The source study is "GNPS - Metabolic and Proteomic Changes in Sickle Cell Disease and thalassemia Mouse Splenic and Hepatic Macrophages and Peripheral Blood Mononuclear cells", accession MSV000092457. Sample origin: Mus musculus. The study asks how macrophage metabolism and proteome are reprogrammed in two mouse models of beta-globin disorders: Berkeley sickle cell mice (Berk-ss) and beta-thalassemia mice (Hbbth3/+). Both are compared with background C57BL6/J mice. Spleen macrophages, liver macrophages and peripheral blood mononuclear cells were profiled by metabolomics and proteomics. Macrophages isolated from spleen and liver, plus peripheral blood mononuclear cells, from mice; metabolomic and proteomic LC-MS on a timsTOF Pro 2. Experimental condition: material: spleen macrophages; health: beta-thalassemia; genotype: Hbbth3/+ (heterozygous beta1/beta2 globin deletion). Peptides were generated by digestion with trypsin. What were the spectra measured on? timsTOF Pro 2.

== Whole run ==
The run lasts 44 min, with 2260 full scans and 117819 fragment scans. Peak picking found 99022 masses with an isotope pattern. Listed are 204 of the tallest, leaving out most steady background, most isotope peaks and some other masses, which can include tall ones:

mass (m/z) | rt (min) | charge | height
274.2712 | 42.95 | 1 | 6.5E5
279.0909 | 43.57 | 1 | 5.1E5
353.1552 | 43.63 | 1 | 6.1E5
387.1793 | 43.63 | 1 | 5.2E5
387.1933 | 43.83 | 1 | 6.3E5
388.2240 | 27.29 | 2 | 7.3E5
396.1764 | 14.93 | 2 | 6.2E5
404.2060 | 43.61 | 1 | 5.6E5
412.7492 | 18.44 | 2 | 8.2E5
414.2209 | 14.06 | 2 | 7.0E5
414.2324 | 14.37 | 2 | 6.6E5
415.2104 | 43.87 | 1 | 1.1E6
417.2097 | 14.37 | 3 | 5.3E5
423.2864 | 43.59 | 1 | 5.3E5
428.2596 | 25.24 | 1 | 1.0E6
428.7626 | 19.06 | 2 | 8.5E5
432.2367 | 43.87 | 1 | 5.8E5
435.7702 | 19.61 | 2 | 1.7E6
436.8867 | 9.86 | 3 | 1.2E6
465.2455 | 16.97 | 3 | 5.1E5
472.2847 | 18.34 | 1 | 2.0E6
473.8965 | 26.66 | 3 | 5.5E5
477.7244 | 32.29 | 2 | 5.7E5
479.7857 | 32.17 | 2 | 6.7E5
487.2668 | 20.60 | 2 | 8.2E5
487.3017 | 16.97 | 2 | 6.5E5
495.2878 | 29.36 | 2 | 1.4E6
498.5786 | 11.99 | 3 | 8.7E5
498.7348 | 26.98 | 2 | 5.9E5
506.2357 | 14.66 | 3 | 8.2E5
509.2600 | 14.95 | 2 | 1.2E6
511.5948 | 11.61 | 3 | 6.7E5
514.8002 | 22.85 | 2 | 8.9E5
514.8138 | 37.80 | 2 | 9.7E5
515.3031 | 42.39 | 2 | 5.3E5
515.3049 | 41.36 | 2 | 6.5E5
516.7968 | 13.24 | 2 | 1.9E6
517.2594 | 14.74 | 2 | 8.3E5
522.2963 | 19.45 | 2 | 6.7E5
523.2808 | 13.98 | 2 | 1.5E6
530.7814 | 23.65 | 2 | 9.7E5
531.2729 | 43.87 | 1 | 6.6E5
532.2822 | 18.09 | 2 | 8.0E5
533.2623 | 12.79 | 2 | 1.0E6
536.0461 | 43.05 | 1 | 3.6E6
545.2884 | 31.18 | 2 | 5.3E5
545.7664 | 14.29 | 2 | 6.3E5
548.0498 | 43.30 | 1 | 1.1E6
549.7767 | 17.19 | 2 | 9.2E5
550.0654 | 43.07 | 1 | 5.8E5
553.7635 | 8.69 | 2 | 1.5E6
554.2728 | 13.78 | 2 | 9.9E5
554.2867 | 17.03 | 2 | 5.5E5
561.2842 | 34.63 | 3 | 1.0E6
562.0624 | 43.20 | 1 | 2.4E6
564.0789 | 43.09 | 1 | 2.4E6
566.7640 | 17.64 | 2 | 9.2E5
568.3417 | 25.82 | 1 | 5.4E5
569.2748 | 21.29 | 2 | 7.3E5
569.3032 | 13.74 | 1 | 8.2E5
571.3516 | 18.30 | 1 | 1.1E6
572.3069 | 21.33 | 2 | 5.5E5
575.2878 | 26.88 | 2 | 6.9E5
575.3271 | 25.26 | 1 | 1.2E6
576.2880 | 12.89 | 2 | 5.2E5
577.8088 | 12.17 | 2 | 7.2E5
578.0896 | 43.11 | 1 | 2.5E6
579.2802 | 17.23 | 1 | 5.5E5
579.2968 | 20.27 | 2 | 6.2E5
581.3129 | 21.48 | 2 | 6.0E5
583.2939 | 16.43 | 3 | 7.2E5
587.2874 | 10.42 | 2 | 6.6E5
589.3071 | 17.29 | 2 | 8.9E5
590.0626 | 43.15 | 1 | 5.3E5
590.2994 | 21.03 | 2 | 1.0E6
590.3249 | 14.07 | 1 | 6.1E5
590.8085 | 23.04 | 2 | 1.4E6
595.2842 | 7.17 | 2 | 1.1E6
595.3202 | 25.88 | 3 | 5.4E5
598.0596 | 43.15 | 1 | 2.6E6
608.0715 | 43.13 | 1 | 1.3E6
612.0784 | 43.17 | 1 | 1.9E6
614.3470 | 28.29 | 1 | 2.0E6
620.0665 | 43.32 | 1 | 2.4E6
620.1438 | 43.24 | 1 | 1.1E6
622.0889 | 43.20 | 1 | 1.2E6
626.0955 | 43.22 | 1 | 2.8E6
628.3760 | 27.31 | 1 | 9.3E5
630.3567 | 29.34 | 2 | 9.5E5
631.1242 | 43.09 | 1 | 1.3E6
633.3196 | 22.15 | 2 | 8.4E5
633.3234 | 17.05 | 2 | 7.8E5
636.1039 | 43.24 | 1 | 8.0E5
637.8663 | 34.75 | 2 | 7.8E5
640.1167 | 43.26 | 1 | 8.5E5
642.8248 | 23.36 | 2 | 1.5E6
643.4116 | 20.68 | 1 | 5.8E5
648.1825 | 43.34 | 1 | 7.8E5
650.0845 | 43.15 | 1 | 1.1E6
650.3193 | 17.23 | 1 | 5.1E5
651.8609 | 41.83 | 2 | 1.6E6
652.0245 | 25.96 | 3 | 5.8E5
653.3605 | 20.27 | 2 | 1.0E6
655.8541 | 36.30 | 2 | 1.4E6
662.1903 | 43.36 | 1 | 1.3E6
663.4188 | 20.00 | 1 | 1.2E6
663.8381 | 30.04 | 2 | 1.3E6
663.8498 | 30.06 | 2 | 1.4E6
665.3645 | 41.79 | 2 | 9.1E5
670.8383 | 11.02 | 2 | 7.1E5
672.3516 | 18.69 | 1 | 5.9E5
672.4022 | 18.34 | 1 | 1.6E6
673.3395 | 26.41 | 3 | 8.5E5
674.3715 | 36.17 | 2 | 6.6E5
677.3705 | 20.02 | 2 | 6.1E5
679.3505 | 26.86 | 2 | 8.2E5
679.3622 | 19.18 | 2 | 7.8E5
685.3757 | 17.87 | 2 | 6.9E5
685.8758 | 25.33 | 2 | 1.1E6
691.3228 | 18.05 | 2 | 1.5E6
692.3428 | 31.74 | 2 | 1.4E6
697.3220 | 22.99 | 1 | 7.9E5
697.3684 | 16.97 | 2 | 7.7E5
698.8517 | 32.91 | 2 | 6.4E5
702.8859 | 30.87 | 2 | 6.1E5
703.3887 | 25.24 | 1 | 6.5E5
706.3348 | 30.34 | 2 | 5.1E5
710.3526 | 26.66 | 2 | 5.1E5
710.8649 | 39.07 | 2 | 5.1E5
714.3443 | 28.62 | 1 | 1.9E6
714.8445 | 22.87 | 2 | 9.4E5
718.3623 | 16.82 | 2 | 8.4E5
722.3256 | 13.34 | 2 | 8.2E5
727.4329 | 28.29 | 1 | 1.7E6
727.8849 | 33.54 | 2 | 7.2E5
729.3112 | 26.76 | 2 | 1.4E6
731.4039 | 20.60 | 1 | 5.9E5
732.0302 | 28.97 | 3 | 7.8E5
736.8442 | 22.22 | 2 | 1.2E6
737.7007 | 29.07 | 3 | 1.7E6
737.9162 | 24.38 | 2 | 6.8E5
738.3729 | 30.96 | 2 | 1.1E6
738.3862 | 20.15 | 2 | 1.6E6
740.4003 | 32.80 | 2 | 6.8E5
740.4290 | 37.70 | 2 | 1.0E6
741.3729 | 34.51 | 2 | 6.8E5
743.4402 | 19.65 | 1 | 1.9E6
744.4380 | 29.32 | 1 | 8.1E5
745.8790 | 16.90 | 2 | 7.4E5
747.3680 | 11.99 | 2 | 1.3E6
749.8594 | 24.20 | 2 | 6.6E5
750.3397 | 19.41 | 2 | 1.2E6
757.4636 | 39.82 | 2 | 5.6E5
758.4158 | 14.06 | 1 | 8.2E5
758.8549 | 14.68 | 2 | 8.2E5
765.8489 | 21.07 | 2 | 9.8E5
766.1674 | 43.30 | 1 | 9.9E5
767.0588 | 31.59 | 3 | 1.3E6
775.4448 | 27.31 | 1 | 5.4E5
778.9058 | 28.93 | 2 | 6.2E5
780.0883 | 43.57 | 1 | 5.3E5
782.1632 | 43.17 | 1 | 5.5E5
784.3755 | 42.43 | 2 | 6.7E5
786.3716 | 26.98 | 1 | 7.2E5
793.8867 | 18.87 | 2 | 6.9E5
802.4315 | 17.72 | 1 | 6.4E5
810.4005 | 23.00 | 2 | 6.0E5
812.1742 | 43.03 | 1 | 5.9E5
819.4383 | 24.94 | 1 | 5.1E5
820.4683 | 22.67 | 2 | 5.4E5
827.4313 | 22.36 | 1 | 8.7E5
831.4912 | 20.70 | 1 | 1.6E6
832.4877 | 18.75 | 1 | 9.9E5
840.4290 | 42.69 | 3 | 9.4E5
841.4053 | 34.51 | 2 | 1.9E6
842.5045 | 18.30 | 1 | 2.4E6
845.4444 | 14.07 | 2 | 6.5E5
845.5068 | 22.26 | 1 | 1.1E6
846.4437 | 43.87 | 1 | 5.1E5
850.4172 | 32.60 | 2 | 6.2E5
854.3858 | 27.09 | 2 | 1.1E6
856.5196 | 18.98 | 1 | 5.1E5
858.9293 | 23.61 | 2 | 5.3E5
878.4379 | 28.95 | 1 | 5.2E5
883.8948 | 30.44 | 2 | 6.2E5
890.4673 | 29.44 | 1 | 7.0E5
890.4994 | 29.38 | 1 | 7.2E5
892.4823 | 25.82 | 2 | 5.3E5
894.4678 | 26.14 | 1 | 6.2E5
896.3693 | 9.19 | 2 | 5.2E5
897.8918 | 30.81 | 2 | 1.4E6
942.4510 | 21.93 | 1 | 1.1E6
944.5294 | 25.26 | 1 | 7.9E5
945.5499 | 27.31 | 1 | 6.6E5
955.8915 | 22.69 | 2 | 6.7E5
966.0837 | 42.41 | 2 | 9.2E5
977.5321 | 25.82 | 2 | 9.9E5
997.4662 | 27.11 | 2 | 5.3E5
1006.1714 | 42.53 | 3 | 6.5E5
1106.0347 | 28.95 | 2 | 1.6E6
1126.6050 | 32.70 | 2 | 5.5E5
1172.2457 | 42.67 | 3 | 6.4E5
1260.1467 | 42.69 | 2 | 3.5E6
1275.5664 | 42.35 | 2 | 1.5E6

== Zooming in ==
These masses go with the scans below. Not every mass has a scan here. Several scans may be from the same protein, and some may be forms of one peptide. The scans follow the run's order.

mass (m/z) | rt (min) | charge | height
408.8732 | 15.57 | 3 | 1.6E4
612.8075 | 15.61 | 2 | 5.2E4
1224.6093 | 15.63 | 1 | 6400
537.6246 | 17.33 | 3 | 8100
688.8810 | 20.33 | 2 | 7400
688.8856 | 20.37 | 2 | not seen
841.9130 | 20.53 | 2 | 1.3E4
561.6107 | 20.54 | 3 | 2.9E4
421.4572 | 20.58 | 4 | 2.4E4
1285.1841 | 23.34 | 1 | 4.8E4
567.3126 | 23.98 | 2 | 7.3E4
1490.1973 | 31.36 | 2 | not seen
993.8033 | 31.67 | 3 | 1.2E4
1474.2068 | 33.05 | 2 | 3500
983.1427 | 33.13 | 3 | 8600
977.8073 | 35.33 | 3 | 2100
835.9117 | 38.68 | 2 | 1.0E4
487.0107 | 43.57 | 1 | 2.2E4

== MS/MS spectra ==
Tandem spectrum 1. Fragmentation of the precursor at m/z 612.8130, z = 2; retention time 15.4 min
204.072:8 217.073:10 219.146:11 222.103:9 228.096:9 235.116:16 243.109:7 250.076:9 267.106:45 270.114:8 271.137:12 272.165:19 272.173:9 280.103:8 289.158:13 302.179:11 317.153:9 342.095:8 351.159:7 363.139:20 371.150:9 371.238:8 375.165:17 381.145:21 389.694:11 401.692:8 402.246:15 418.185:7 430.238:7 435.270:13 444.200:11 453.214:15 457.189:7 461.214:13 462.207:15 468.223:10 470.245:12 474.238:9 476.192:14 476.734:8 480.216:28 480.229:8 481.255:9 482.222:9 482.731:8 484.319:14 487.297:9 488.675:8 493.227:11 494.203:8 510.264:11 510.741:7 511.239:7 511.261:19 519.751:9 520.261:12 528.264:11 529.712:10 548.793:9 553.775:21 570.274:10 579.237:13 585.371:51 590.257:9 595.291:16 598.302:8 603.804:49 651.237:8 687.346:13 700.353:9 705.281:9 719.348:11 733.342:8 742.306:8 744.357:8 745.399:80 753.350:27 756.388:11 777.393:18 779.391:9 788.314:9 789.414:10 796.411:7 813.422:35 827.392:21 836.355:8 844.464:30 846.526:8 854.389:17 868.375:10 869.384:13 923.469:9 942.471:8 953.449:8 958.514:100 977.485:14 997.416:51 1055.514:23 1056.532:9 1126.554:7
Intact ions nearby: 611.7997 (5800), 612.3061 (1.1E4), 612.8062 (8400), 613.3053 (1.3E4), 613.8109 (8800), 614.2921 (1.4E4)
Candidate peptides:
1) EHNVC[Carbamidomethyl]TLVPR (0.99)
What each peak is:
| m/z | ion |
|---|---|
| 267.106 | b2+ |
| 272.173 | y2+ |
| 363.139 | b3-H2O+ |
| 371.150 | b6++ |
| 371.238 | y3+ |
| 375.165 | internal-C[Carbamidomethyl]TL |
| 381.145 | b3+ |
| 462.207 | b4-H2O+ |
| 468.223 | b8-H2O++ |
| 474.238 | internal-VC[Carbamidomethyl]TL |
| 480.216 | b4+ |
| 484.319 | y4+ |
| 585.371 | y5+ |
| 603.804 | precursor-H2O++ |
| 745.399 | y6+ |
| 836.355 | b7-H2O+ |
| 844.464 | y7+ |
| 854.389 | b7+ |
| 953.449 | b8+ |
| 958.514 | y8+ |

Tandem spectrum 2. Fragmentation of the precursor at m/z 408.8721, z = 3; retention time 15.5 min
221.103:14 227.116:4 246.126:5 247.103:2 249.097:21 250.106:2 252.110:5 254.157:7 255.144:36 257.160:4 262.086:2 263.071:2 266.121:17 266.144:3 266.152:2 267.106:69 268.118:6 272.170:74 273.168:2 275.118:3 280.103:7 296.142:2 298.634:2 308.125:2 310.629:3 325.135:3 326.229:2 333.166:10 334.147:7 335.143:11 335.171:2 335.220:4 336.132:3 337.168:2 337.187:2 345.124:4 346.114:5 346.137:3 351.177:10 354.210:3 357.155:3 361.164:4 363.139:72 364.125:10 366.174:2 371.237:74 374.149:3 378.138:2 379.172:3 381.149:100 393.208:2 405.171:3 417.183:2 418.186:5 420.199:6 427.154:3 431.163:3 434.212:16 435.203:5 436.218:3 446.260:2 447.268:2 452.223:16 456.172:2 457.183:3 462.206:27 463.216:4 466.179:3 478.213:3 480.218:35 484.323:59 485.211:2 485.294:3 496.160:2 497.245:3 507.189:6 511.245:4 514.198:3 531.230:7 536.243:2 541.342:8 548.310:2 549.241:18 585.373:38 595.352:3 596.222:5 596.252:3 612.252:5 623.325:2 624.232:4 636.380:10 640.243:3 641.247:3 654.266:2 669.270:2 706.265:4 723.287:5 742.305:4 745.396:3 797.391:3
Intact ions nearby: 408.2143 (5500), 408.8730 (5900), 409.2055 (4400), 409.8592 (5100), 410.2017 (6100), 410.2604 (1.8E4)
Same neutral mass as scan 1, at another charge and at about the same time. Recurring here: that scan's b2+, b3+, b4+, y2+, y3+, y4+, y5+ and y6+.
Candidate peptides:
1) EHNVC[Carbamidomethyl]TLVPR (0.99)
What each peak is:
| m/z | ion |
|---|---|
| 249.097 | b2-H2O+ |
| 252.110 | internal-HN |
| 254.157 | y2-H2O+ |
| 255.144 | y2-NH3+ |
| 267.106 | b2+ |
| 272.170 | y2+ |
| 351.177 | internal-HNV |
| 354.210 | y3-NH3+ |
| 363.139 | b3-H2O+ |
| 364.125 | b3-NH3+ |
| 371.237 | y3+ |
| 374.149 | internal-NVC[Carbamidomethyl] |
| 381.149 | b3+ |
| 452.223 | a4+ |
| 462.206 | b4-H2O+ |
| 480.218 | b4+ |
| 484.323 | y4+ |
| 585.373 | y5+ |
| 612.252 | a5+ |
| 640.243 | b5+ |
| 723.287 | b6-H2O+ |
| 745.396 | y6+ |

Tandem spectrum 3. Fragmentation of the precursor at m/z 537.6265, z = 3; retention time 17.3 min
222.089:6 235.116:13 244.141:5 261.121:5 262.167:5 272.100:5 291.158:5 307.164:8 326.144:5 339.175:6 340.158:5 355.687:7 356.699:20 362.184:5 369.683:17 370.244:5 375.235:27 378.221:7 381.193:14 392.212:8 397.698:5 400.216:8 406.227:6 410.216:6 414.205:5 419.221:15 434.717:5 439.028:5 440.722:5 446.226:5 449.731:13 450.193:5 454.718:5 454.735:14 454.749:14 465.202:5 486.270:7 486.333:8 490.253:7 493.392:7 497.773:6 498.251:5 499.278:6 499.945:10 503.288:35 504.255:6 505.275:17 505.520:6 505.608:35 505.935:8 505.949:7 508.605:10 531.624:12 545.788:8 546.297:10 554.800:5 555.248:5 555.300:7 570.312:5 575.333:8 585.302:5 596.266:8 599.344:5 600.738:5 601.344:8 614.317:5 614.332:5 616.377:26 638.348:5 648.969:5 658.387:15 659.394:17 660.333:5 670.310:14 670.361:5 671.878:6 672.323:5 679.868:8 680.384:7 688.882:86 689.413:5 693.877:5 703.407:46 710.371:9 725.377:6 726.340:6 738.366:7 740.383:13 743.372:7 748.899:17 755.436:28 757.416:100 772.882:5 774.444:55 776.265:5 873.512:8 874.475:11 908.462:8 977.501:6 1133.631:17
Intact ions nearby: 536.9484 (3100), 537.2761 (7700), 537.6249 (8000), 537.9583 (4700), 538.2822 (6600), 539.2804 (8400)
Candidate peptides:
1) PHSRPYVASLQLSR (0.99)
What each peak is:
| m/z | ion |
|---|---|
| 235.116 | b2+ |
| 244.141 | y2-H2O+ |
| 261.121 | internal-PY |
| 369.683 | b6++ |
| 375.235 | y3+ |
| 400.216 | internal-ASLQ |
| 410.216 | b7-H2O++ |
| 419.221 | b7++ |
| 446.226 | b8-NH3++ |
| 454.735 | b8++ |
| 486.270 | y4-NH3+ |
| 498.251 | b9++ |
| 503.288 | y4+ |
| 504.255 | internal-SRPY |
| 505.275 | y13+++ |
| 531.624 | precursor-H2O+++ |
| 545.788 | b10-H2O++ |
| 554.800 | b10++ |
| 599.344 | y5-NH3+ |
| 616.377 | y5+ |
| 679.868 | y12-H2O++ |
| 680.384 | y12-NH3++ |
| 688.882 | y12++ |
| 703.407 | y6+ |
| 710.371 | b13-NH3++ |
| 738.366 | b6+ |
| 748.899 | y13-NH3++ |
| 757.416 | y13++ |
| 774.444 | y7+ |
| 873.512 | y8+ |
| 908.462 | b8+ |
| 977.501 | b9-H2O+ |
| 1133.631 | y10+ |

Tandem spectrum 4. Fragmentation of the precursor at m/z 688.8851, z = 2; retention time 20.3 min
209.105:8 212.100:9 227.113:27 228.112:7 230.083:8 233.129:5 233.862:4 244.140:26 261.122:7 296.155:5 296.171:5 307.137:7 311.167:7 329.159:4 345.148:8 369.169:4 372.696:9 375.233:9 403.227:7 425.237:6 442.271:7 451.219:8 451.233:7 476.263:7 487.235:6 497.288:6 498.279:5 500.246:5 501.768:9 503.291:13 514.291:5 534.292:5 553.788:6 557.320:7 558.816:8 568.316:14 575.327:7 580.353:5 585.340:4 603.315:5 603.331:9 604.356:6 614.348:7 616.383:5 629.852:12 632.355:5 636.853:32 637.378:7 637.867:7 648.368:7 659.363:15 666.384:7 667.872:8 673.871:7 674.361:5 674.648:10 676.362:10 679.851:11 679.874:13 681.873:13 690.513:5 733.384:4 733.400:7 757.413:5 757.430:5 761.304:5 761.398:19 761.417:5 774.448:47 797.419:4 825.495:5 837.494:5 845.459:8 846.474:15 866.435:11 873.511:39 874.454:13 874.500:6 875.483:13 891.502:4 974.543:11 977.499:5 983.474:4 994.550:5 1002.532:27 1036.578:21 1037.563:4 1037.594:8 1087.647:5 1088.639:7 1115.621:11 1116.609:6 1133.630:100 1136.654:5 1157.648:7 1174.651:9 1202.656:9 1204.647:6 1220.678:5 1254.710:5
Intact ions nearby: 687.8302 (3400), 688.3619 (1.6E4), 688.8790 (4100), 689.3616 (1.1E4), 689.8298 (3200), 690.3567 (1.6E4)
Relative to scan 3, this peptide measures about 234.10 Da lighter. Shared peaks include that scan's y3+, y4+, y5+, y7+, y8+ and y10+. Moved by the same mass: scan 3's b8+ to 674.361 (b6+ here).
Candidate peptides:
1) SRPYVASLQLSR (0.99)
What each peak is:
| m/z | ion |
|---|---|
| 227.113 | b2-NH3+ |
| 233.129 | internal-PY-CO |
| 244.140 | b2+ |
| 261.122 | internal-PY |
| 375.233 | y3+ |
| 487.235 | b4-NH3+ |
| 501.768 | b9++ |
| 503.291 | y4+ |
| 558.816 | y10-NH3++ |
| 575.327 | a5+ |
| 603.331 | b5+ |
| 616.383 | y5+ |
| 636.853 | y11-NH3++ |
| 674.361 | b6+ |
| 679.874 | precursor-H2O++ |
| 733.400 | a7+ |
| 757.413 | y7-NH3+ |
| 761.398 | b7+ |
| 774.448 | y7+ |
| 873.511 | y8+ |
| 974.543 | a9+ |
| 1002.532 | b9+ |
| 1036.578 | y9+ |
| 1115.621 | b10+ |
| 1116.609 | y10-NH3+ |
| 1133.630 | y10+ |
| 1174.651 | a11+ |
| 1202.656 | b11+ |

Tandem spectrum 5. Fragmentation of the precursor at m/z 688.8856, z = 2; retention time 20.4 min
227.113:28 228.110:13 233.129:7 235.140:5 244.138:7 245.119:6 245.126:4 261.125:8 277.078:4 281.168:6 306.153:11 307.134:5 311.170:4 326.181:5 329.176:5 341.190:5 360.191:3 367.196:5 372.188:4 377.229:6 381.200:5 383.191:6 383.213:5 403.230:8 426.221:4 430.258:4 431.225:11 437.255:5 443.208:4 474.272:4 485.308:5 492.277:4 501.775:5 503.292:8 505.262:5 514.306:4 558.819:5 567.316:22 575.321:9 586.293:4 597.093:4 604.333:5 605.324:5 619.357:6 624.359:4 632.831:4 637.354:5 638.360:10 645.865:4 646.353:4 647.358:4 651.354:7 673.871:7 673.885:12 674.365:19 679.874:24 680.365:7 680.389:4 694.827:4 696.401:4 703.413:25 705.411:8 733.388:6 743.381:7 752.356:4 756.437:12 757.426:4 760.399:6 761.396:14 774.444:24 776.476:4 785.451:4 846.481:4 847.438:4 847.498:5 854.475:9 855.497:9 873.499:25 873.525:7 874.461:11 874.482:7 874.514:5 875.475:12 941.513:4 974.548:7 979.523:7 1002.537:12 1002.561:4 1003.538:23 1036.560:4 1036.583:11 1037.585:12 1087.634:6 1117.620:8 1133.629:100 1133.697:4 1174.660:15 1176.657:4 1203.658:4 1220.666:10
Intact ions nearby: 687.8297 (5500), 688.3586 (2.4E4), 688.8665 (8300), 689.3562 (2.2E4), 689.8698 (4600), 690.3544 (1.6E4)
Same precursor as scan 4 and at about the same time. Shared peaks include scan 4's b7+, b9+, b9++, y4+, y7+, y8+, y9+ and y10+.
Candidate peptides:
1) SRPYVASLQLSR (0.99)
What each peak is:
| m/z | ion |
|---|---|
| 227.113 | b2-NH3+ |
| 233.129 | internal-PY-CO |
| 244.138 | b2+ |
| 245.126 | y2-NH3+ |
| 261.125 | internal-PY |
| 329.176 | b6-NH3++ |
| 341.190 | b3+ |
| 360.191 | internal-PYV |
| 372.188 | b7-H2O++ |
| 381.200 | b7++ |
| 431.225 | internal-PYVA |
| 437.255 | y8++ |
| 501.775 | b9++ |
| 503.292 | y4+ |
| 567.316 | y10++ |
| 586.293 | b5-NH3+ |
| 674.365 | b6+ |
| 679.874 | precursor-H2O++ |
| 680.365 | precursor-NH3++ |
| 703.413 | y6+ |
| 743.381 | b7-H2O+ |
| 756.437 | y7-H2O+ |
| 757.426 | y7-NH3+ |
| 761.396 | b7+ |
| 774.444 | y7+ |
| 846.481 | a8+ |
| 855.497 | y8-H2O+ |
| 873.525 | y8+ |
| 874.482 | b8+ |
| 974.548 | a9+ |
| 1002.537 | b9+ |
| 1036.583 | y9+ |
| 1037.585 | y9+ isotope |
| 1133.629 | y10+ |

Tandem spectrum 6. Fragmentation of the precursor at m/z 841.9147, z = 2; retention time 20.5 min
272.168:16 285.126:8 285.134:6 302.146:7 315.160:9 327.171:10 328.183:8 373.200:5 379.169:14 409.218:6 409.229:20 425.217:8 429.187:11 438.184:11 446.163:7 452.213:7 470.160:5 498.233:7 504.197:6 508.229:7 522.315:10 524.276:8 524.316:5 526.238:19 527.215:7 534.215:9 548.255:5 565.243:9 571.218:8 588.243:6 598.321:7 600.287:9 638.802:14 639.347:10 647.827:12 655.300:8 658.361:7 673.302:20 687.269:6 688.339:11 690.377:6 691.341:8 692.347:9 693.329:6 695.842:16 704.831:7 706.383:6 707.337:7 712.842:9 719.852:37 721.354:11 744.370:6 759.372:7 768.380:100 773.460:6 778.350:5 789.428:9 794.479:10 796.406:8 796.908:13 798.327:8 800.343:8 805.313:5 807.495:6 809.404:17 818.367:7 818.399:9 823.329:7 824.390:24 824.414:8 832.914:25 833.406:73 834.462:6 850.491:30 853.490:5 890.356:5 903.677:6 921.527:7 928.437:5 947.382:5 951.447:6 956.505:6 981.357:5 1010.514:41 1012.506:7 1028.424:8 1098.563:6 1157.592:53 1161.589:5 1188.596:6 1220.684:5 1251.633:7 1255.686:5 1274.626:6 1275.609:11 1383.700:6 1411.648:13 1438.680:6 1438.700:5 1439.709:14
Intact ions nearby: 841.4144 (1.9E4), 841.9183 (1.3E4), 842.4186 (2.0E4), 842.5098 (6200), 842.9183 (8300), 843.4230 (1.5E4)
Candidate peptides:
1) FPGSHFC[Carbamidomethyl]GGTLIHPR (0.99)
What each peak is:
| m/z | ion |
|---|---|
| 272.168 | y2+ |
| 285.134 | internal-HF |
| 302.146 | b3+ |
| 379.169 | internal-PGSH |
| 409.229 | y3+ |
| 429.187 | internal-GSHF |
| 508.229 | b5-H2O+ |
| 522.315 | y4+ |
| 526.238 | b5+ |
| 647.827 | y11++ |
| 655.300 | b6-H2O+ |
| 673.302 | b6+ |
| 691.341 | y12++ |
| 719.852 | y13++ |
| 759.372 | y14-H2O++ |
| 768.380 | y14++ |
| 832.914 | precursor-H2O++ |
| 833.406 | precursor-NH3++ |
| 850.491 | y8+ |
| 890.356 | b8+ |
| 947.382 | b9+ |
| 1010.514 | y9+ |
| 1157.592 | y10+ |
| 1411.648 | b13+ |
| 1438.700 | y13+ |

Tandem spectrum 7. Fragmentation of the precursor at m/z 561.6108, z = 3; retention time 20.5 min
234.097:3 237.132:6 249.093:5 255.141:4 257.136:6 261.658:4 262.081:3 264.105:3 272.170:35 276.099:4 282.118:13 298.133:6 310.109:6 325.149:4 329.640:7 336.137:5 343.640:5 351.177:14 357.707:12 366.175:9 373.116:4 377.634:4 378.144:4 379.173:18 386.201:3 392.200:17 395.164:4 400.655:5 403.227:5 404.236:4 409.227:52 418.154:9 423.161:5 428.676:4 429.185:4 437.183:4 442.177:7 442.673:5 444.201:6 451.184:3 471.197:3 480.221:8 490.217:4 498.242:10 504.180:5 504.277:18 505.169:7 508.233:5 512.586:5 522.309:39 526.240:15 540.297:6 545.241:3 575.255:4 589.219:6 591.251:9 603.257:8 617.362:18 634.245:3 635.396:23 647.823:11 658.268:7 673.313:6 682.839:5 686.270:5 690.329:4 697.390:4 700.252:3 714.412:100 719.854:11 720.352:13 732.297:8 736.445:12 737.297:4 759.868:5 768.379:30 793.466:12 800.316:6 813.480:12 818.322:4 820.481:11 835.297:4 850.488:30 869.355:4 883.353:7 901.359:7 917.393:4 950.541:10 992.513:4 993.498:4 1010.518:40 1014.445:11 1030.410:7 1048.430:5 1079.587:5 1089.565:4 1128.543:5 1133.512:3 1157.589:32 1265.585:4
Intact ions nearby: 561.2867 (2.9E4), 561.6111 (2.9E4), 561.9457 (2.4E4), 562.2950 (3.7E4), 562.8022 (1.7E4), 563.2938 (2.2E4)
The same neutral mass as scan 6, in a different charge state and at about the same time. Shared peaks include scan 6's y3+, y4+, y8+, y9+, y10+, y11++, y13++ and y14++.
Candidate peptides:
1) FPGSHFC[Carbamidomethyl]GGTLIHPR (0.99)
What each peak is:
| m/z | ion |
|---|---|
| 261.658 | y4++ |
| 272.170 | y2+ |
| 282.118 | internal-GSH |
| 379.173 | internal-PGSH |
| 392.200 | y3-NH3+ |
| 409.227 | y3+ |
| 429.185 | internal-GSHF |
| 498.242 | a5+ |
| 508.233 | b5-H2O+ |
| 512.586 | y14+++ |
| 522.309 | y4+ |
| 526.240 | b5+ |
| 635.396 | y5+ |
| 647.823 | y11++ |
| 673.313 | b6+ |
| 686.270 | internal-PGSHFC[Carbamidomethyl] |
| 719.854 | y13++ |
| 720.352 | y13++ isotope |
| 736.445 | y6+ |
| 759.868 | y14-NH3++ |
| 768.379 | y14++ |
| 793.466 | y7+ |
| 850.488 | y8+ |
| 992.513 | y9-H2O+ |
| 993.498 | y9-NH3+ |
| 1010.518 | y9+ |
| 1030.410 | b10-H2O+ |
| 1048.430 | b10+ |
| 1157.589 | y10+ |
Probable co-eluting peptide: NM[Oxidation]QNVEHVPLTLDR, charge 3, m/z 561.28; its peaks: y3+ 403.227, y4+ 504.277, b5+ 603.257, y5+ 617.362, y6+ 714.412, b6+ 732.297, y7+ 813.480, b7+ 869.355, y8+ 950.541, y9+ 1079.587

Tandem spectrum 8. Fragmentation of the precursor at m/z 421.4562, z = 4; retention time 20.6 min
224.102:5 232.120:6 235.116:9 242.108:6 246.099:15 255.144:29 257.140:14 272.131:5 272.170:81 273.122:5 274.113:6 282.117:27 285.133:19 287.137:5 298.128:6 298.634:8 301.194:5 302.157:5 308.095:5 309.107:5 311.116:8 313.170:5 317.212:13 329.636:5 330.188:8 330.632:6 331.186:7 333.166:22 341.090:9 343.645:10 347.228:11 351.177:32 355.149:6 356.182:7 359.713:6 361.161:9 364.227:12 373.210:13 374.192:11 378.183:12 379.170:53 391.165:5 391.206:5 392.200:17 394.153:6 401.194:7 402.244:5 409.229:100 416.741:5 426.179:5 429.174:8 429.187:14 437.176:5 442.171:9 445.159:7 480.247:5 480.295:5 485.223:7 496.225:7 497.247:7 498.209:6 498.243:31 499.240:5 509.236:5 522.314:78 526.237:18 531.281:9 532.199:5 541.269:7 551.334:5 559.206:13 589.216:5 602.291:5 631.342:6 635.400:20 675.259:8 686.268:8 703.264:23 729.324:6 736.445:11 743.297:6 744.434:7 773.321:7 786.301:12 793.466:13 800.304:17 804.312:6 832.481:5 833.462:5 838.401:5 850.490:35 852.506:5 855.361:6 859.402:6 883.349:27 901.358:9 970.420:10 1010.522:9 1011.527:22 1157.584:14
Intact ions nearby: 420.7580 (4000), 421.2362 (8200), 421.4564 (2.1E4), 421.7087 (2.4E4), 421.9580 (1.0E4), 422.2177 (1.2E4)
The same neutral mass as scan 7, in a different charge state and at about the same time. Recurring here: that scan's y3+, y4+, y5+, y6+, y7+, y8+, y9+ and y10+.
Candidate peptides:
1) FPGSHFC[Carbamidomethyl]GGTLIHPR (0.99)
What each peak is:
| m/z | ion |
|---|---|
| 255.144 | y2-NH3+ |
| 272.170 | y2+ |
| 282.117 | internal-GSH |
| 379.170 | internal-PGSH |
| 392.200 | y3-NH3+ |
| 409.229 | y3+ |
| 416.741 | y8-H2O++ |
| 429.187 | internal-GSHF |
| 480.247 | y13+++ |
| 497.247 | y9-NH3++ |
| 498.243 | a5+ |
| 522.314 | y4+ |
| 526.237 | b5+ |
| 532.199 | internal-SHFC[Carbamidomethyl] |
| 635.400 | y5+ |
| 686.268 | internal-PGSHFC[Carbamidomethyl] |
| 736.445 | y6+ |
| 793.466 | y7+ |
| 832.481 | y8-H2O+ |
| 833.462 | y8-NH3+ |
| 850.490 | y8+ |
| 1010.522 | y9+ |
| 1157.584 | y10+ |

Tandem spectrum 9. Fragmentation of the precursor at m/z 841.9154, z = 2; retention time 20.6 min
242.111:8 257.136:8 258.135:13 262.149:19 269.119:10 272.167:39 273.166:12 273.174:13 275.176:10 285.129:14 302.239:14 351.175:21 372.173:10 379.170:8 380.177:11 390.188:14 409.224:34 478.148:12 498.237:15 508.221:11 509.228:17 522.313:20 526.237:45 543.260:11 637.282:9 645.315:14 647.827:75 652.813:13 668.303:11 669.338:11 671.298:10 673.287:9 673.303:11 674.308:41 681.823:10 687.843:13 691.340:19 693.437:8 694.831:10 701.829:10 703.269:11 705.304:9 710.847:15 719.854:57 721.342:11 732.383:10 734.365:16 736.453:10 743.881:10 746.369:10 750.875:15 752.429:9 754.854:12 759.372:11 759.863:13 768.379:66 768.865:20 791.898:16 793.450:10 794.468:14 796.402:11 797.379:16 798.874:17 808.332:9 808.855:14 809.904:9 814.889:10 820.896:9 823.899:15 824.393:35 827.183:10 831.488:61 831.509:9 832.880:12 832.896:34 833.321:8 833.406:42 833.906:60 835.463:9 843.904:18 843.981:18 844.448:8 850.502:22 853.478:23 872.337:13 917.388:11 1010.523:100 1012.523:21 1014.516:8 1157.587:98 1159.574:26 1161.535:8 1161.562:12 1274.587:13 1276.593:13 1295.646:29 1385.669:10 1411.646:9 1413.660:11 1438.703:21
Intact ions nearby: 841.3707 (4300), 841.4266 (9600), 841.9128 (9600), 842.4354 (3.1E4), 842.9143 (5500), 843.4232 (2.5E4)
Same precursor as scan 6 and at about the same time. Recurring here: scan 6's y8+, y9+, y10+, y11++, y12++, y13+, y13++ and y14++.
Candidate peptides:
1) FPGSHFC[Carbamidomethyl]GGTLIHPR (0.99)
What each peak is:
| m/z | ion |
|---|---|
| 242.111 | internal-PGS |
| 272.167 | y2+ |
| 379.170 | internal-PGSH |
| 409.224 | y3+ |
| 508.221 | b5-H2O+ |
| 522.313 | y4+ |
| 526.237 | b5+ |
| 645.315 | a6+ |
| 647.827 | y11++ |
| 673.303 | b6+ |
| 691.340 | y12++ |
| 710.847 | y13-H2O++ |
| 719.854 | y13++ |
| 736.453 | y6+ |
| 754.854 | b14++ |
| 759.372 | y14-H2O++ |
| 759.863 | y14-NH3++ |
| 768.379 | y14++ |
| 832.896 | precursor-H2O++ |
| 833.406 | precursor-NH3++ |
| 833.906 | precursor-NH3++ isotope |
| 850.502 | y8+ |
| 872.337 | b8-H2O+ |
| 1010.523 | y9+ |
| 1157.587 | y10+ |
| 1161.535 | b11+ |
| 1274.587 | b12+ |
| 1411.646 | b13+ |
| 1438.703 | y13+ |

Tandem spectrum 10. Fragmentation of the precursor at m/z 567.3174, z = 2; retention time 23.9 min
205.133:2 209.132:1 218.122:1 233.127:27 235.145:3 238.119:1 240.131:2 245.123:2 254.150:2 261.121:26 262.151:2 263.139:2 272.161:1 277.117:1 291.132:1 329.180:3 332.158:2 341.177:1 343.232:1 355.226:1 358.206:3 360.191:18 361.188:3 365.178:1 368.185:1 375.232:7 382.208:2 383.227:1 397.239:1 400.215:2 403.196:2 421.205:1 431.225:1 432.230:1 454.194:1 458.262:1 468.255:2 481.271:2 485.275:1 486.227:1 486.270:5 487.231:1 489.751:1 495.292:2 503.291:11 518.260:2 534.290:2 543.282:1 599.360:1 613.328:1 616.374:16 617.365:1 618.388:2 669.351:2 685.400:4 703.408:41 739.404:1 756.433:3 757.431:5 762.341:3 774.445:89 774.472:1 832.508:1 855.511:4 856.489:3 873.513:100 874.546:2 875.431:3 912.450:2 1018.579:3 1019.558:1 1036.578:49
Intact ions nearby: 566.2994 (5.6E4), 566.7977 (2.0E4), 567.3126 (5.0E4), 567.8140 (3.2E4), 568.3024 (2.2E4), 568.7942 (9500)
Against scan 4, this peptide measures about 243.14 Da lighter. Recurring here: that scan's y3+, y4+, y5+, y7+, y8+ and y9+. Moved by the same mass: scan 4's b5+ to 360.191 (b3+ here), b6+ to 431.225 (b4+ here), b7+ to 518.260 (b5+ here).
Candidate peptides:
1) PYVASLQLSR (0.99)
What each peak is:
| m/z | ion |
|---|---|
| 233.127 | a2+ |
| 235.145 | internal-YV-CO |
| 245.123 | y2-NH3+ |
| 254.150 | internal-ASL-H2O |
| 261.121 | b2+ |
| 262.151 | y2+ |
| 263.139 | internal-YV |
| 272.161 | internal-ASL |
| 329.180 | internal-SLQ |
| 358.206 | y3-NH3+ |
| 360.191 | b3+ |
| 375.232 | y3+ |
| 400.215 | internal-ASLQ |
| 421.205 | internal-YVAS |
| 431.225 | b4+ |
| 485.275 | y4-H2O+ |
| 486.270 | y4-NH3+ |
| 503.291 | y4+ |
| 518.260 | b5+ |
| 613.328 | b6-H2O+ |
| 616.374 | y5+ |
| 685.400 | y6-H2O+ |
| 703.408 | y6+ |
| 756.433 | y7-H2O+ |
| 774.445 | y7+ |
| 855.511 | y8-H2O+ |
| 856.489 | y8-NH3+ |
| 873.513 | y8+ |
| 1018.579 | y9-H2O+ |
| 1019.558 | y9-NH3+ |
| 1036.578 | y9+ |

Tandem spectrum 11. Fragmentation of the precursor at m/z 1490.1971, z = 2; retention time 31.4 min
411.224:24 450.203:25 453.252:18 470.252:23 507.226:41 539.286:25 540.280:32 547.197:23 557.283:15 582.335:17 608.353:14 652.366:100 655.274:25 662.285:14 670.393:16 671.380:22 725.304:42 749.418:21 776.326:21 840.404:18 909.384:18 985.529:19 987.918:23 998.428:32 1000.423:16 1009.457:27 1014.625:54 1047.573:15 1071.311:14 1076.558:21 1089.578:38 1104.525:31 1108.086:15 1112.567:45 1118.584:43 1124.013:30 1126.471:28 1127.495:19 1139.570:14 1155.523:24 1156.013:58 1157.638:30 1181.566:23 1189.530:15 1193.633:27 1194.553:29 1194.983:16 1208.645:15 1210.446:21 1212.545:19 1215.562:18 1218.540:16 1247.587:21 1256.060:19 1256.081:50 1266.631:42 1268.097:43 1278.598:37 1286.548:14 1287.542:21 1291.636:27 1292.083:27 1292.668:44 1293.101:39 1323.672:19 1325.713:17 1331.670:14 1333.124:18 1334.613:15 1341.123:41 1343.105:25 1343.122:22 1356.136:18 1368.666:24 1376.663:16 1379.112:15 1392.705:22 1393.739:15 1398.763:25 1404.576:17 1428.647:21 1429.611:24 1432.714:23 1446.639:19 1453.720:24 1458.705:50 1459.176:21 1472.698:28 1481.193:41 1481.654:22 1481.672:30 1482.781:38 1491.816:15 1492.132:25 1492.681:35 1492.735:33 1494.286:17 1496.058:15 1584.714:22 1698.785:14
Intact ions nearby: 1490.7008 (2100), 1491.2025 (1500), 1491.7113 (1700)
Candidate peptides:
1) EVAVASLPQQDQTLSQGTQC[Carbamidomethyl]LAM[Oxidation]GW[Dioxidation]GR (0.35)
What each peak is:
| m/z | ion |
|---|---|
| 450.203 | y3+ |
| 470.252 | b5+ |
| 507.226 | y4+ |
| 539.286 | b6-H2O+ |
| 557.283 | b6+ |
| 652.366 | b7-H2O+ |
| 725.304 | y6+ |
| 749.418 | b8-H2O+ |
| 998.428 | y8+ |
| 1126.471 | y9+ |
| 1155.523 | y20++ |
| 1266.631 | b12+ |
| 1481.193 | precursor-H2O++ |
| 1481.654 | y13-H2O+ |
| 1481.672 | precursor-NH3++ |

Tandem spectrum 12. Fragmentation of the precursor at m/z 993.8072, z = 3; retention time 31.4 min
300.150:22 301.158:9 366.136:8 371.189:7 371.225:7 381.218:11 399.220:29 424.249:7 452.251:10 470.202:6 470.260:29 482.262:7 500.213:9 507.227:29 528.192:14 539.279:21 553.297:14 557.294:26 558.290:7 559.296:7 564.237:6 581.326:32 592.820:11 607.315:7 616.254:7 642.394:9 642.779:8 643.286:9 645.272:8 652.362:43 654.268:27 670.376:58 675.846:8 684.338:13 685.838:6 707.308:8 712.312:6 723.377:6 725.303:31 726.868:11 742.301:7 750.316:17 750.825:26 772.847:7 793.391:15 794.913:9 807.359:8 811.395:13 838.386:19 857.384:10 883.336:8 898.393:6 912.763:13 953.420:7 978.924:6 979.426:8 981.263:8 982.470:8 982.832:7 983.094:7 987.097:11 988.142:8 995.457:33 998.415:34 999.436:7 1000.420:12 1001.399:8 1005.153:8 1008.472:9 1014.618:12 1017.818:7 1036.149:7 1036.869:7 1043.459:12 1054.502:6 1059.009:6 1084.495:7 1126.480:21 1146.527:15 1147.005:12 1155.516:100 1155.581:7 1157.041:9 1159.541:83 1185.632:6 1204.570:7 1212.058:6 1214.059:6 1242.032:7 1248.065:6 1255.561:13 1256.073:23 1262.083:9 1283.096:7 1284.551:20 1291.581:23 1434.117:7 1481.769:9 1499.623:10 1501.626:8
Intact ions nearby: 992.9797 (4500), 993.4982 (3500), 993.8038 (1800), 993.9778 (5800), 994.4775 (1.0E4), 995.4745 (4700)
Candidate peptides:
1) EVAVASLPQQDQTLSQGTQC[Carbamidomethyl]LAM[Oxidation]GW[Dioxidation]GR (0.85)
What each peak is:
| m/z | ion |
|---|---|
| 300.150 | b3+ |
| 371.225 | a4+ |
| 381.218 | b4-H2O+ |
| 399.220 | b4+ |
| 452.251 | b5-H2O+ |
| 470.260 | b5+ |
| 507.227 | y4+ |
| 539.279 | b6-H2O+ |
| 557.294 | b6+ |
| 642.779 | y11++ |
| 643.286 | y11++ isotope |
| 652.362 | b7-H2O+ |
| 654.268 | y5+ |
| 670.376 | b7+ |
| 725.303 | y6+ |
| 750.316 | y13++ |
| 838.386 | y7+ |
| 857.384 | y15++ |
| 978.924 | y17++ |
| 979.426 | y17++ isotope |
| 988.142 | precursor-NH3+++ |
| 998.415 | y8+ |
| 1126.480 | y9+ |
| 1146.527 | y20-H2O++ |
| 1147.005 | y20-NH3++ |
| 1155.516 | y20++ |
| 1212.058 | y21++ |
| 1255.561 | y22++ |
| 1256.073 | y22++ isotope |
| 1284.551 | y11+ |
| 1499.623 | y13+ |

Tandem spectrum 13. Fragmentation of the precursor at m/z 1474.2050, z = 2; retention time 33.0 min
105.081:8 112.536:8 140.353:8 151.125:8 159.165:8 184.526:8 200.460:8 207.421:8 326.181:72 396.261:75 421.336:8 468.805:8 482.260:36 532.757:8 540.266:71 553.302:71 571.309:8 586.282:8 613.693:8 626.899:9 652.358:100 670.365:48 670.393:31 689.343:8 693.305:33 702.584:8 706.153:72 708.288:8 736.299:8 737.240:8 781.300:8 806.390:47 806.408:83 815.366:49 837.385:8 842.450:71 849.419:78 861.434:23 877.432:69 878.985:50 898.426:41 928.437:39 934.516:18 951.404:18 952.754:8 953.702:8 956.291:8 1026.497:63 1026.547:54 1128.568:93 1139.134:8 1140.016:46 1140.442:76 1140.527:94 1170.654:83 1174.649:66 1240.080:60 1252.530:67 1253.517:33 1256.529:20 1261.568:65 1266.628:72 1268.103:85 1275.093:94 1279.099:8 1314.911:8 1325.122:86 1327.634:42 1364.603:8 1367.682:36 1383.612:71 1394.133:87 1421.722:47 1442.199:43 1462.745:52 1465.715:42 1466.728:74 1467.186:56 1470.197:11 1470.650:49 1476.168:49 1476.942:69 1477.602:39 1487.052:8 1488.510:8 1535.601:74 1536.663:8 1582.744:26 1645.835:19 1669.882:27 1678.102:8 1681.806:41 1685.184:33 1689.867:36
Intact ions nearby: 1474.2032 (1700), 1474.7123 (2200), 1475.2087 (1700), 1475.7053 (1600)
Against scan 12, this peptide measures about 32.00 Da lighter. Recurring here: scan 12's b7+. Shifted by that mass: that scan's y6+ to 693.305, y7+ to 806.390.
Candidate peptides:
1) EVAVASLPQQDQTLSQGTQC[Carbamidomethyl]LAM[Oxidation]GWGR (0.60)
What each peak is:
| m/z | ion |
|---|---|
| 652.358 | b7-H2O+ |
| 670.365 | b7+ |
| 693.305 | y6+ |
| 806.390 | y7+ |
| 1266.628 | b12+ |
| 1275.093 | y23++ |
| 1367.682 | b13+ |
| 1442.199 | precursor-CH4SO++ |
| 1462.745 | b14-H2O+ |
| 1465.715 | precursor-NH3++ |
| 1681.806 | y15+ |

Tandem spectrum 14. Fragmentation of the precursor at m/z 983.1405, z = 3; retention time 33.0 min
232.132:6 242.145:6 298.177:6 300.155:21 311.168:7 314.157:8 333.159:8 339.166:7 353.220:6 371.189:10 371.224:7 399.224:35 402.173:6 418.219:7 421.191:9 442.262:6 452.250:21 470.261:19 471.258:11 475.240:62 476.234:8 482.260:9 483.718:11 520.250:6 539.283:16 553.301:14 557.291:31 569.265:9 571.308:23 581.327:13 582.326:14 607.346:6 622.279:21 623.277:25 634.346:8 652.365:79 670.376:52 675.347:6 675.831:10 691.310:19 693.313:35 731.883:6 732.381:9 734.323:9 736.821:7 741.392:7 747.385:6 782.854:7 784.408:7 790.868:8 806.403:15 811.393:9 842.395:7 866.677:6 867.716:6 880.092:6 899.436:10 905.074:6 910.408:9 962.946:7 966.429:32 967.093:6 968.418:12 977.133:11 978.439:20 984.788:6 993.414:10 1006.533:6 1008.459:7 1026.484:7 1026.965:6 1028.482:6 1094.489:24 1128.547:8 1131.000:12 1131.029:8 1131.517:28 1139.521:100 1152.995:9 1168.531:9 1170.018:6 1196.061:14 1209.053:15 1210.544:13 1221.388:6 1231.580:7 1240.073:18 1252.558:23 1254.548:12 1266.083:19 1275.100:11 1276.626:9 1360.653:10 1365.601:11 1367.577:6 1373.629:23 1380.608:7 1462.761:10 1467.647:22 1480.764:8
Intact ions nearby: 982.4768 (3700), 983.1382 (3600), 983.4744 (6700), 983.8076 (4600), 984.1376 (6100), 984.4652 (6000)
Against scan 12, the neutral mass is about 32.00 Da lighter. The peaks in common include that scan's b3+, b4+, b5+, b6+ and b7+. Moved by the same mass: that scan's y5+ to 622.279, y6+ to 693.313, y7+ to 806.403, y8+ to 966.429, y9+ to 1094.489.
Candidate peptides:
1) EVAVASLPQQDQTLSQGTQC[Carbamidomethyl]LAM[Oxidation]GWGR (0.99)
What each peak is:
| m/z | ion |
|---|---|
| 298.177 | internal-SLP |
| 300.155 | b3+ |
| 399.224 | b4+ |
| 418.219 | y3+ |
| 452.250 | b5-H2O+ |
| 470.261 | b5+ |
| 475.240 | y4+ |
| 483.718 | y8++ |
| 539.283 | b6-H2O+ |
| 557.291 | b6+ |
| 622.279 | y5+ |
| 652.365 | b7-H2O+ |
| 670.376 | b7+ |
| 693.313 | y6+ |
| 734.323 | y13++ |
| 790.868 | y14++ |
| 806.403 | y7+ |
| 966.429 | y8+ |
| 977.133 | precursor-H2O+++ |
| 1026.965 | y18++ |
| 1094.489 | y9+ |
| 1131.000 | y20-NH3++ |
| 1139.521 | y20++ |
| 1196.061 | y21++ |
| 1252.558 | y11+ |
| 1266.083 | y23-H2O++ |
| 1275.100 | y23++ |
| 1380.608 | y12+ |
| 1462.761 | b14-H2O+ |
| 1467.647 | y13+ |
| 1480.764 | b14+ |

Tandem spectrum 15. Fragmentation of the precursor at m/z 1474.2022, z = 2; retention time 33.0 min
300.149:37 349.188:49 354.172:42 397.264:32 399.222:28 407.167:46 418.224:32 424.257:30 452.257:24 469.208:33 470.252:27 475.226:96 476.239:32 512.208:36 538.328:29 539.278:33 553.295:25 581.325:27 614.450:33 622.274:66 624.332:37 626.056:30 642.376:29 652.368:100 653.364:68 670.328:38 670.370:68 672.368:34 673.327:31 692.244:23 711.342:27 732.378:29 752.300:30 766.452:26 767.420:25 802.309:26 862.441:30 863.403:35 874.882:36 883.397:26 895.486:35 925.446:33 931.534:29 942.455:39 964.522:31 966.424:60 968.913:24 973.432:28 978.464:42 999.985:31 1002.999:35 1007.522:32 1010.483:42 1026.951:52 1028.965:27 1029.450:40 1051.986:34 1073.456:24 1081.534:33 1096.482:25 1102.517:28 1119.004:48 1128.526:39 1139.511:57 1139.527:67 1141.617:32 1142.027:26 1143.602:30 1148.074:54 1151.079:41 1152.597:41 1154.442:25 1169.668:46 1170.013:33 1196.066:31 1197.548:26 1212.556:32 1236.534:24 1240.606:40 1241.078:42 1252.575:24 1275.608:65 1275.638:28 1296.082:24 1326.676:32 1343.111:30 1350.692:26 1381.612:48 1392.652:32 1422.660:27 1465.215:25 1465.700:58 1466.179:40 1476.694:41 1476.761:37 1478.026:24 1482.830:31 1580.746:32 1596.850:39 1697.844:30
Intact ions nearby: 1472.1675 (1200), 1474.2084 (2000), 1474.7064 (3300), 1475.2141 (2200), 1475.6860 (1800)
The same neutral mass as scan 14, in a different charge state and at about the same time. Shared peaks include that scan's b7+, y3+, y5+, y8+, y11+, y18++, y20++ and y21++.
Candidate peptides:
1) EVAVASLPQQDQTLSQGTQC[Carbamidomethyl]LAM[Oxidation]GWGR (0.90)
What each peak is:
| m/z | ion |
|---|---|
| 399.222 | b4+ |
| 418.224 | y3+ |
| 452.257 | b5-H2O+ |
| 470.252 | b5+ |
| 539.278 | b6-H2O+ |
| 622.274 | y5+ |
| 642.376 | a7+ |
| 652.368 | b7-H2O+ |
| 670.370 | b7+ |
| 767.420 | b8+ |
| 895.486 | b9+ |
| 966.424 | y8+ |
| 1026.951 | y18++ |
| 1139.527 | y20++ |
| 1196.066 | y21++ |
| 1252.575 | y11+ |
| 1465.215 | precursor-H2O++ |
| 1465.700 | precursor-NH3++ |
| 1580.746 | y14+ |

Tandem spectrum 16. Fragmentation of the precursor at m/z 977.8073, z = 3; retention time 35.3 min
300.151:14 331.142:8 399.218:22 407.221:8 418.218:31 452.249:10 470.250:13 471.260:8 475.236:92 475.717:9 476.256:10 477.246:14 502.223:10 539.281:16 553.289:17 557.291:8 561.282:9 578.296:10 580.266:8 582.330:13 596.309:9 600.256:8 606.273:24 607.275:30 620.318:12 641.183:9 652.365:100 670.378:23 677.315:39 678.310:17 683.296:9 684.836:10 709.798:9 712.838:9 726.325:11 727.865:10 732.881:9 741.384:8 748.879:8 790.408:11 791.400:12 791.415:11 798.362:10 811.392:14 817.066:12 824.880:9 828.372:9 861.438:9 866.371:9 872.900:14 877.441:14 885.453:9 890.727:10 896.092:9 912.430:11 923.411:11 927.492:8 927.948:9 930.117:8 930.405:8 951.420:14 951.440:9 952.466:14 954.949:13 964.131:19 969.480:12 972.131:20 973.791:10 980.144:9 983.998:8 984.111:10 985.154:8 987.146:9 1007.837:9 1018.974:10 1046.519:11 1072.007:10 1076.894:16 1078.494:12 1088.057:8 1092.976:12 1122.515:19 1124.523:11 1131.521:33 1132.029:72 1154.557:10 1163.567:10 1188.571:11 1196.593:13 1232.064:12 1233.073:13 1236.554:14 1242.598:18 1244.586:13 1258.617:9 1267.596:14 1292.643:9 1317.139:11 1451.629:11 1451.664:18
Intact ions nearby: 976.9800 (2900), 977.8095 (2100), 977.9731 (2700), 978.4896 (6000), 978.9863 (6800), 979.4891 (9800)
Compared with scan 15, this peptide measures about 15.99 Da lighter. Shared peaks include that scan's b4+, b7+ and y3+. Shifted by that mass, divided by the ion's charge: scan 15's y5+ to 606.273, y18++ to 1018.974, y20++ to 1131.521.
Candidate peptides:
1) EVAVASLPQQDQTLSQGTQC[Carbamidomethyl]LAMGWGR (0.99)
What each peak is:
| m/z | ion |
|---|---|
| 300.151 | b3+ |
| 399.218 | b4+ |
| 418.218 | y3+ |
| 452.249 | b5-H2O+ |
| 475.236 | y4+ |
| 475.717 | y8++ |
| 539.281 | b6-H2O+ |
| 557.291 | b6+ |
| 606.273 | y5+ |
| 652.365 | b7-H2O+ |
| 670.378 | b7+ |
| 677.315 | y6+ |
| 726.325 | y13++ |
| 790.408 | y7+ |
| 791.415 | y7+ isotope |
| 824.880 | y15-NH3++ |
| 954.949 | y17++ |
| 972.131 | precursor-NH3+++ |
| 1018.974 | y18++ |
| 1078.494 | y9+ |
| 1122.515 | y20-H2O++ |
| 1131.521 | y20++ |
| 1132.029 | y20++ isotope |
| 1236.554 | y11+ |
| 1451.664 | y13+ |

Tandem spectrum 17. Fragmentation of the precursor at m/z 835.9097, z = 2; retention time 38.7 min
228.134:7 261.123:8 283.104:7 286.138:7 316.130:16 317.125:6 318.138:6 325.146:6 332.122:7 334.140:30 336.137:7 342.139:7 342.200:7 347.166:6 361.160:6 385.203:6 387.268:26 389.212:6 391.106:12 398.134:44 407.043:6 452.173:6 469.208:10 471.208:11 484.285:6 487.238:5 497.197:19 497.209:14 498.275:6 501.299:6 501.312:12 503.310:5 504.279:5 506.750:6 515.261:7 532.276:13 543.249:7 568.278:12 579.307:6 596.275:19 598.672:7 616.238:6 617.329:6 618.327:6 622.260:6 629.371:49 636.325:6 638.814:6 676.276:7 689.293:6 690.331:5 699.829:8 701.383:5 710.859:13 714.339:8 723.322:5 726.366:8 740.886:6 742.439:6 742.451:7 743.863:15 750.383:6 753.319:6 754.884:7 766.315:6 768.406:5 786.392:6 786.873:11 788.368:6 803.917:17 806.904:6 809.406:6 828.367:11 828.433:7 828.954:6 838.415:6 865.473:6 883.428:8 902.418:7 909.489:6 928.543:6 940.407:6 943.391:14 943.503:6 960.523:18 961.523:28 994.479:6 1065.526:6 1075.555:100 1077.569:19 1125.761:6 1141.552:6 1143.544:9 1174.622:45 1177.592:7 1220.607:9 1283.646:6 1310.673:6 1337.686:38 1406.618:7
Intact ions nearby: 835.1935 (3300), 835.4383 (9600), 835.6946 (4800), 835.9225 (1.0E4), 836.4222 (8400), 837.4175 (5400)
Candidate peptides:
1) VSM[Oxidation]YVDW[Dioxidation]IQNVLR (0.90)
What each peak is:
| m/z | ion |
|---|---|
| 316.130 | b3-H2O+ |
| 334.140 | b3+ |
| 387.268 | y3+ |
| 398.134 | internal-SM[Oxidation]Y |
| 469.208 | a4+ |
| 484.285 | y4-NH3+ |
| 497.209 | b4+ |
| 501.312 | y4+ |
| 532.276 | b5-CH4SO+ |
| 568.278 | a5+ |
| 579.307 | y9-NH3++ |
| 596.275 | b5+ |
| 629.371 | y5+ |
| 742.451 | y6+ |
| 786.392 | y12++ |
| 803.917 | precursor-CH4SO++ |
| 943.503 | y7-NH3+ |
| 960.523 | y7+ |
| 1075.555 | y8+ |
| 1174.622 | y9+ |
| 1337.686 | y10+ |

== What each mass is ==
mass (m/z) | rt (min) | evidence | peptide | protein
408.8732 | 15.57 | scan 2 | EHNVC[Carbamidomethyl]TLVPR | Prtn3
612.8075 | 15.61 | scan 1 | EHNVC[Carbamidomethyl]TLVPR | Prtn3
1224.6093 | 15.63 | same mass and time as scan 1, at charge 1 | EHNVC[Carbamidomethyl]TLVPR | Prtn3
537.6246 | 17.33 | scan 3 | PHSRPYVASLQLSR | Prtn3
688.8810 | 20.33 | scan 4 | SRPYVASLQLSR | Prtn3
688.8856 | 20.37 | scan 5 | SRPYVASLQLSR | Prtn3
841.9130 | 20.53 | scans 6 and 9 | FPGSHFC[Carbamidomethyl]GGTLIHPR | Prtn3
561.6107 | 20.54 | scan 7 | FPGSHFC[Carbamidomethyl]GGTLIHPR | Prtn3
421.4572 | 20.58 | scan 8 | FPGSHFC[Carbamidomethyl]GGTLIHPR | Prtn3
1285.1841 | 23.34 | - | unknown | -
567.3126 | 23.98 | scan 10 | PYVASLQLSR | Prtn3
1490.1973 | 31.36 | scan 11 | EVAVASLPQQDQTLSQGTQC[Carbamidomethyl]LAM[Oxidation]GW[Dioxidation]GR (only a guess) | Prtn3, if the peptide is right
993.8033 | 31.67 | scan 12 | EVAVASLPQQDQTLSQGTQC[Carbamidomethyl]LAM[Oxidation]GW[Dioxidation]GR | Prtn3
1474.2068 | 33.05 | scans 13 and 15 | EVAVASLPQQDQTLSQGTQC[Carbamidomethyl]LAM[Oxidation]GWGR | Prtn3
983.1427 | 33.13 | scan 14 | EVAVASLPQQDQTLSQGTQC[Carbamidomethyl]LAM[Oxidation]GWGR | Prtn3
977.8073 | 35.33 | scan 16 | EVAVASLPQQDQTLSQGTQC[Carbamidomethyl]LAMGWGR | Prtn3
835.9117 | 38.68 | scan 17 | VSM[Oxidation]YVDW[Dioxidation]IQNVLR | Prtn3
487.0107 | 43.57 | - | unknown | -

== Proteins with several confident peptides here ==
- Scans 1, 2, 3, 4, 5, 6, 7, 8, 9, 10, 12, 14, 15, 16 and 17: 7 peptides of Myeloblastin (Prtn3, Q61096). These scans cover residues 38-66, 135-161, 186-195 and 238-250 of its 254 residues. Scans 11 and 13 may belong here too.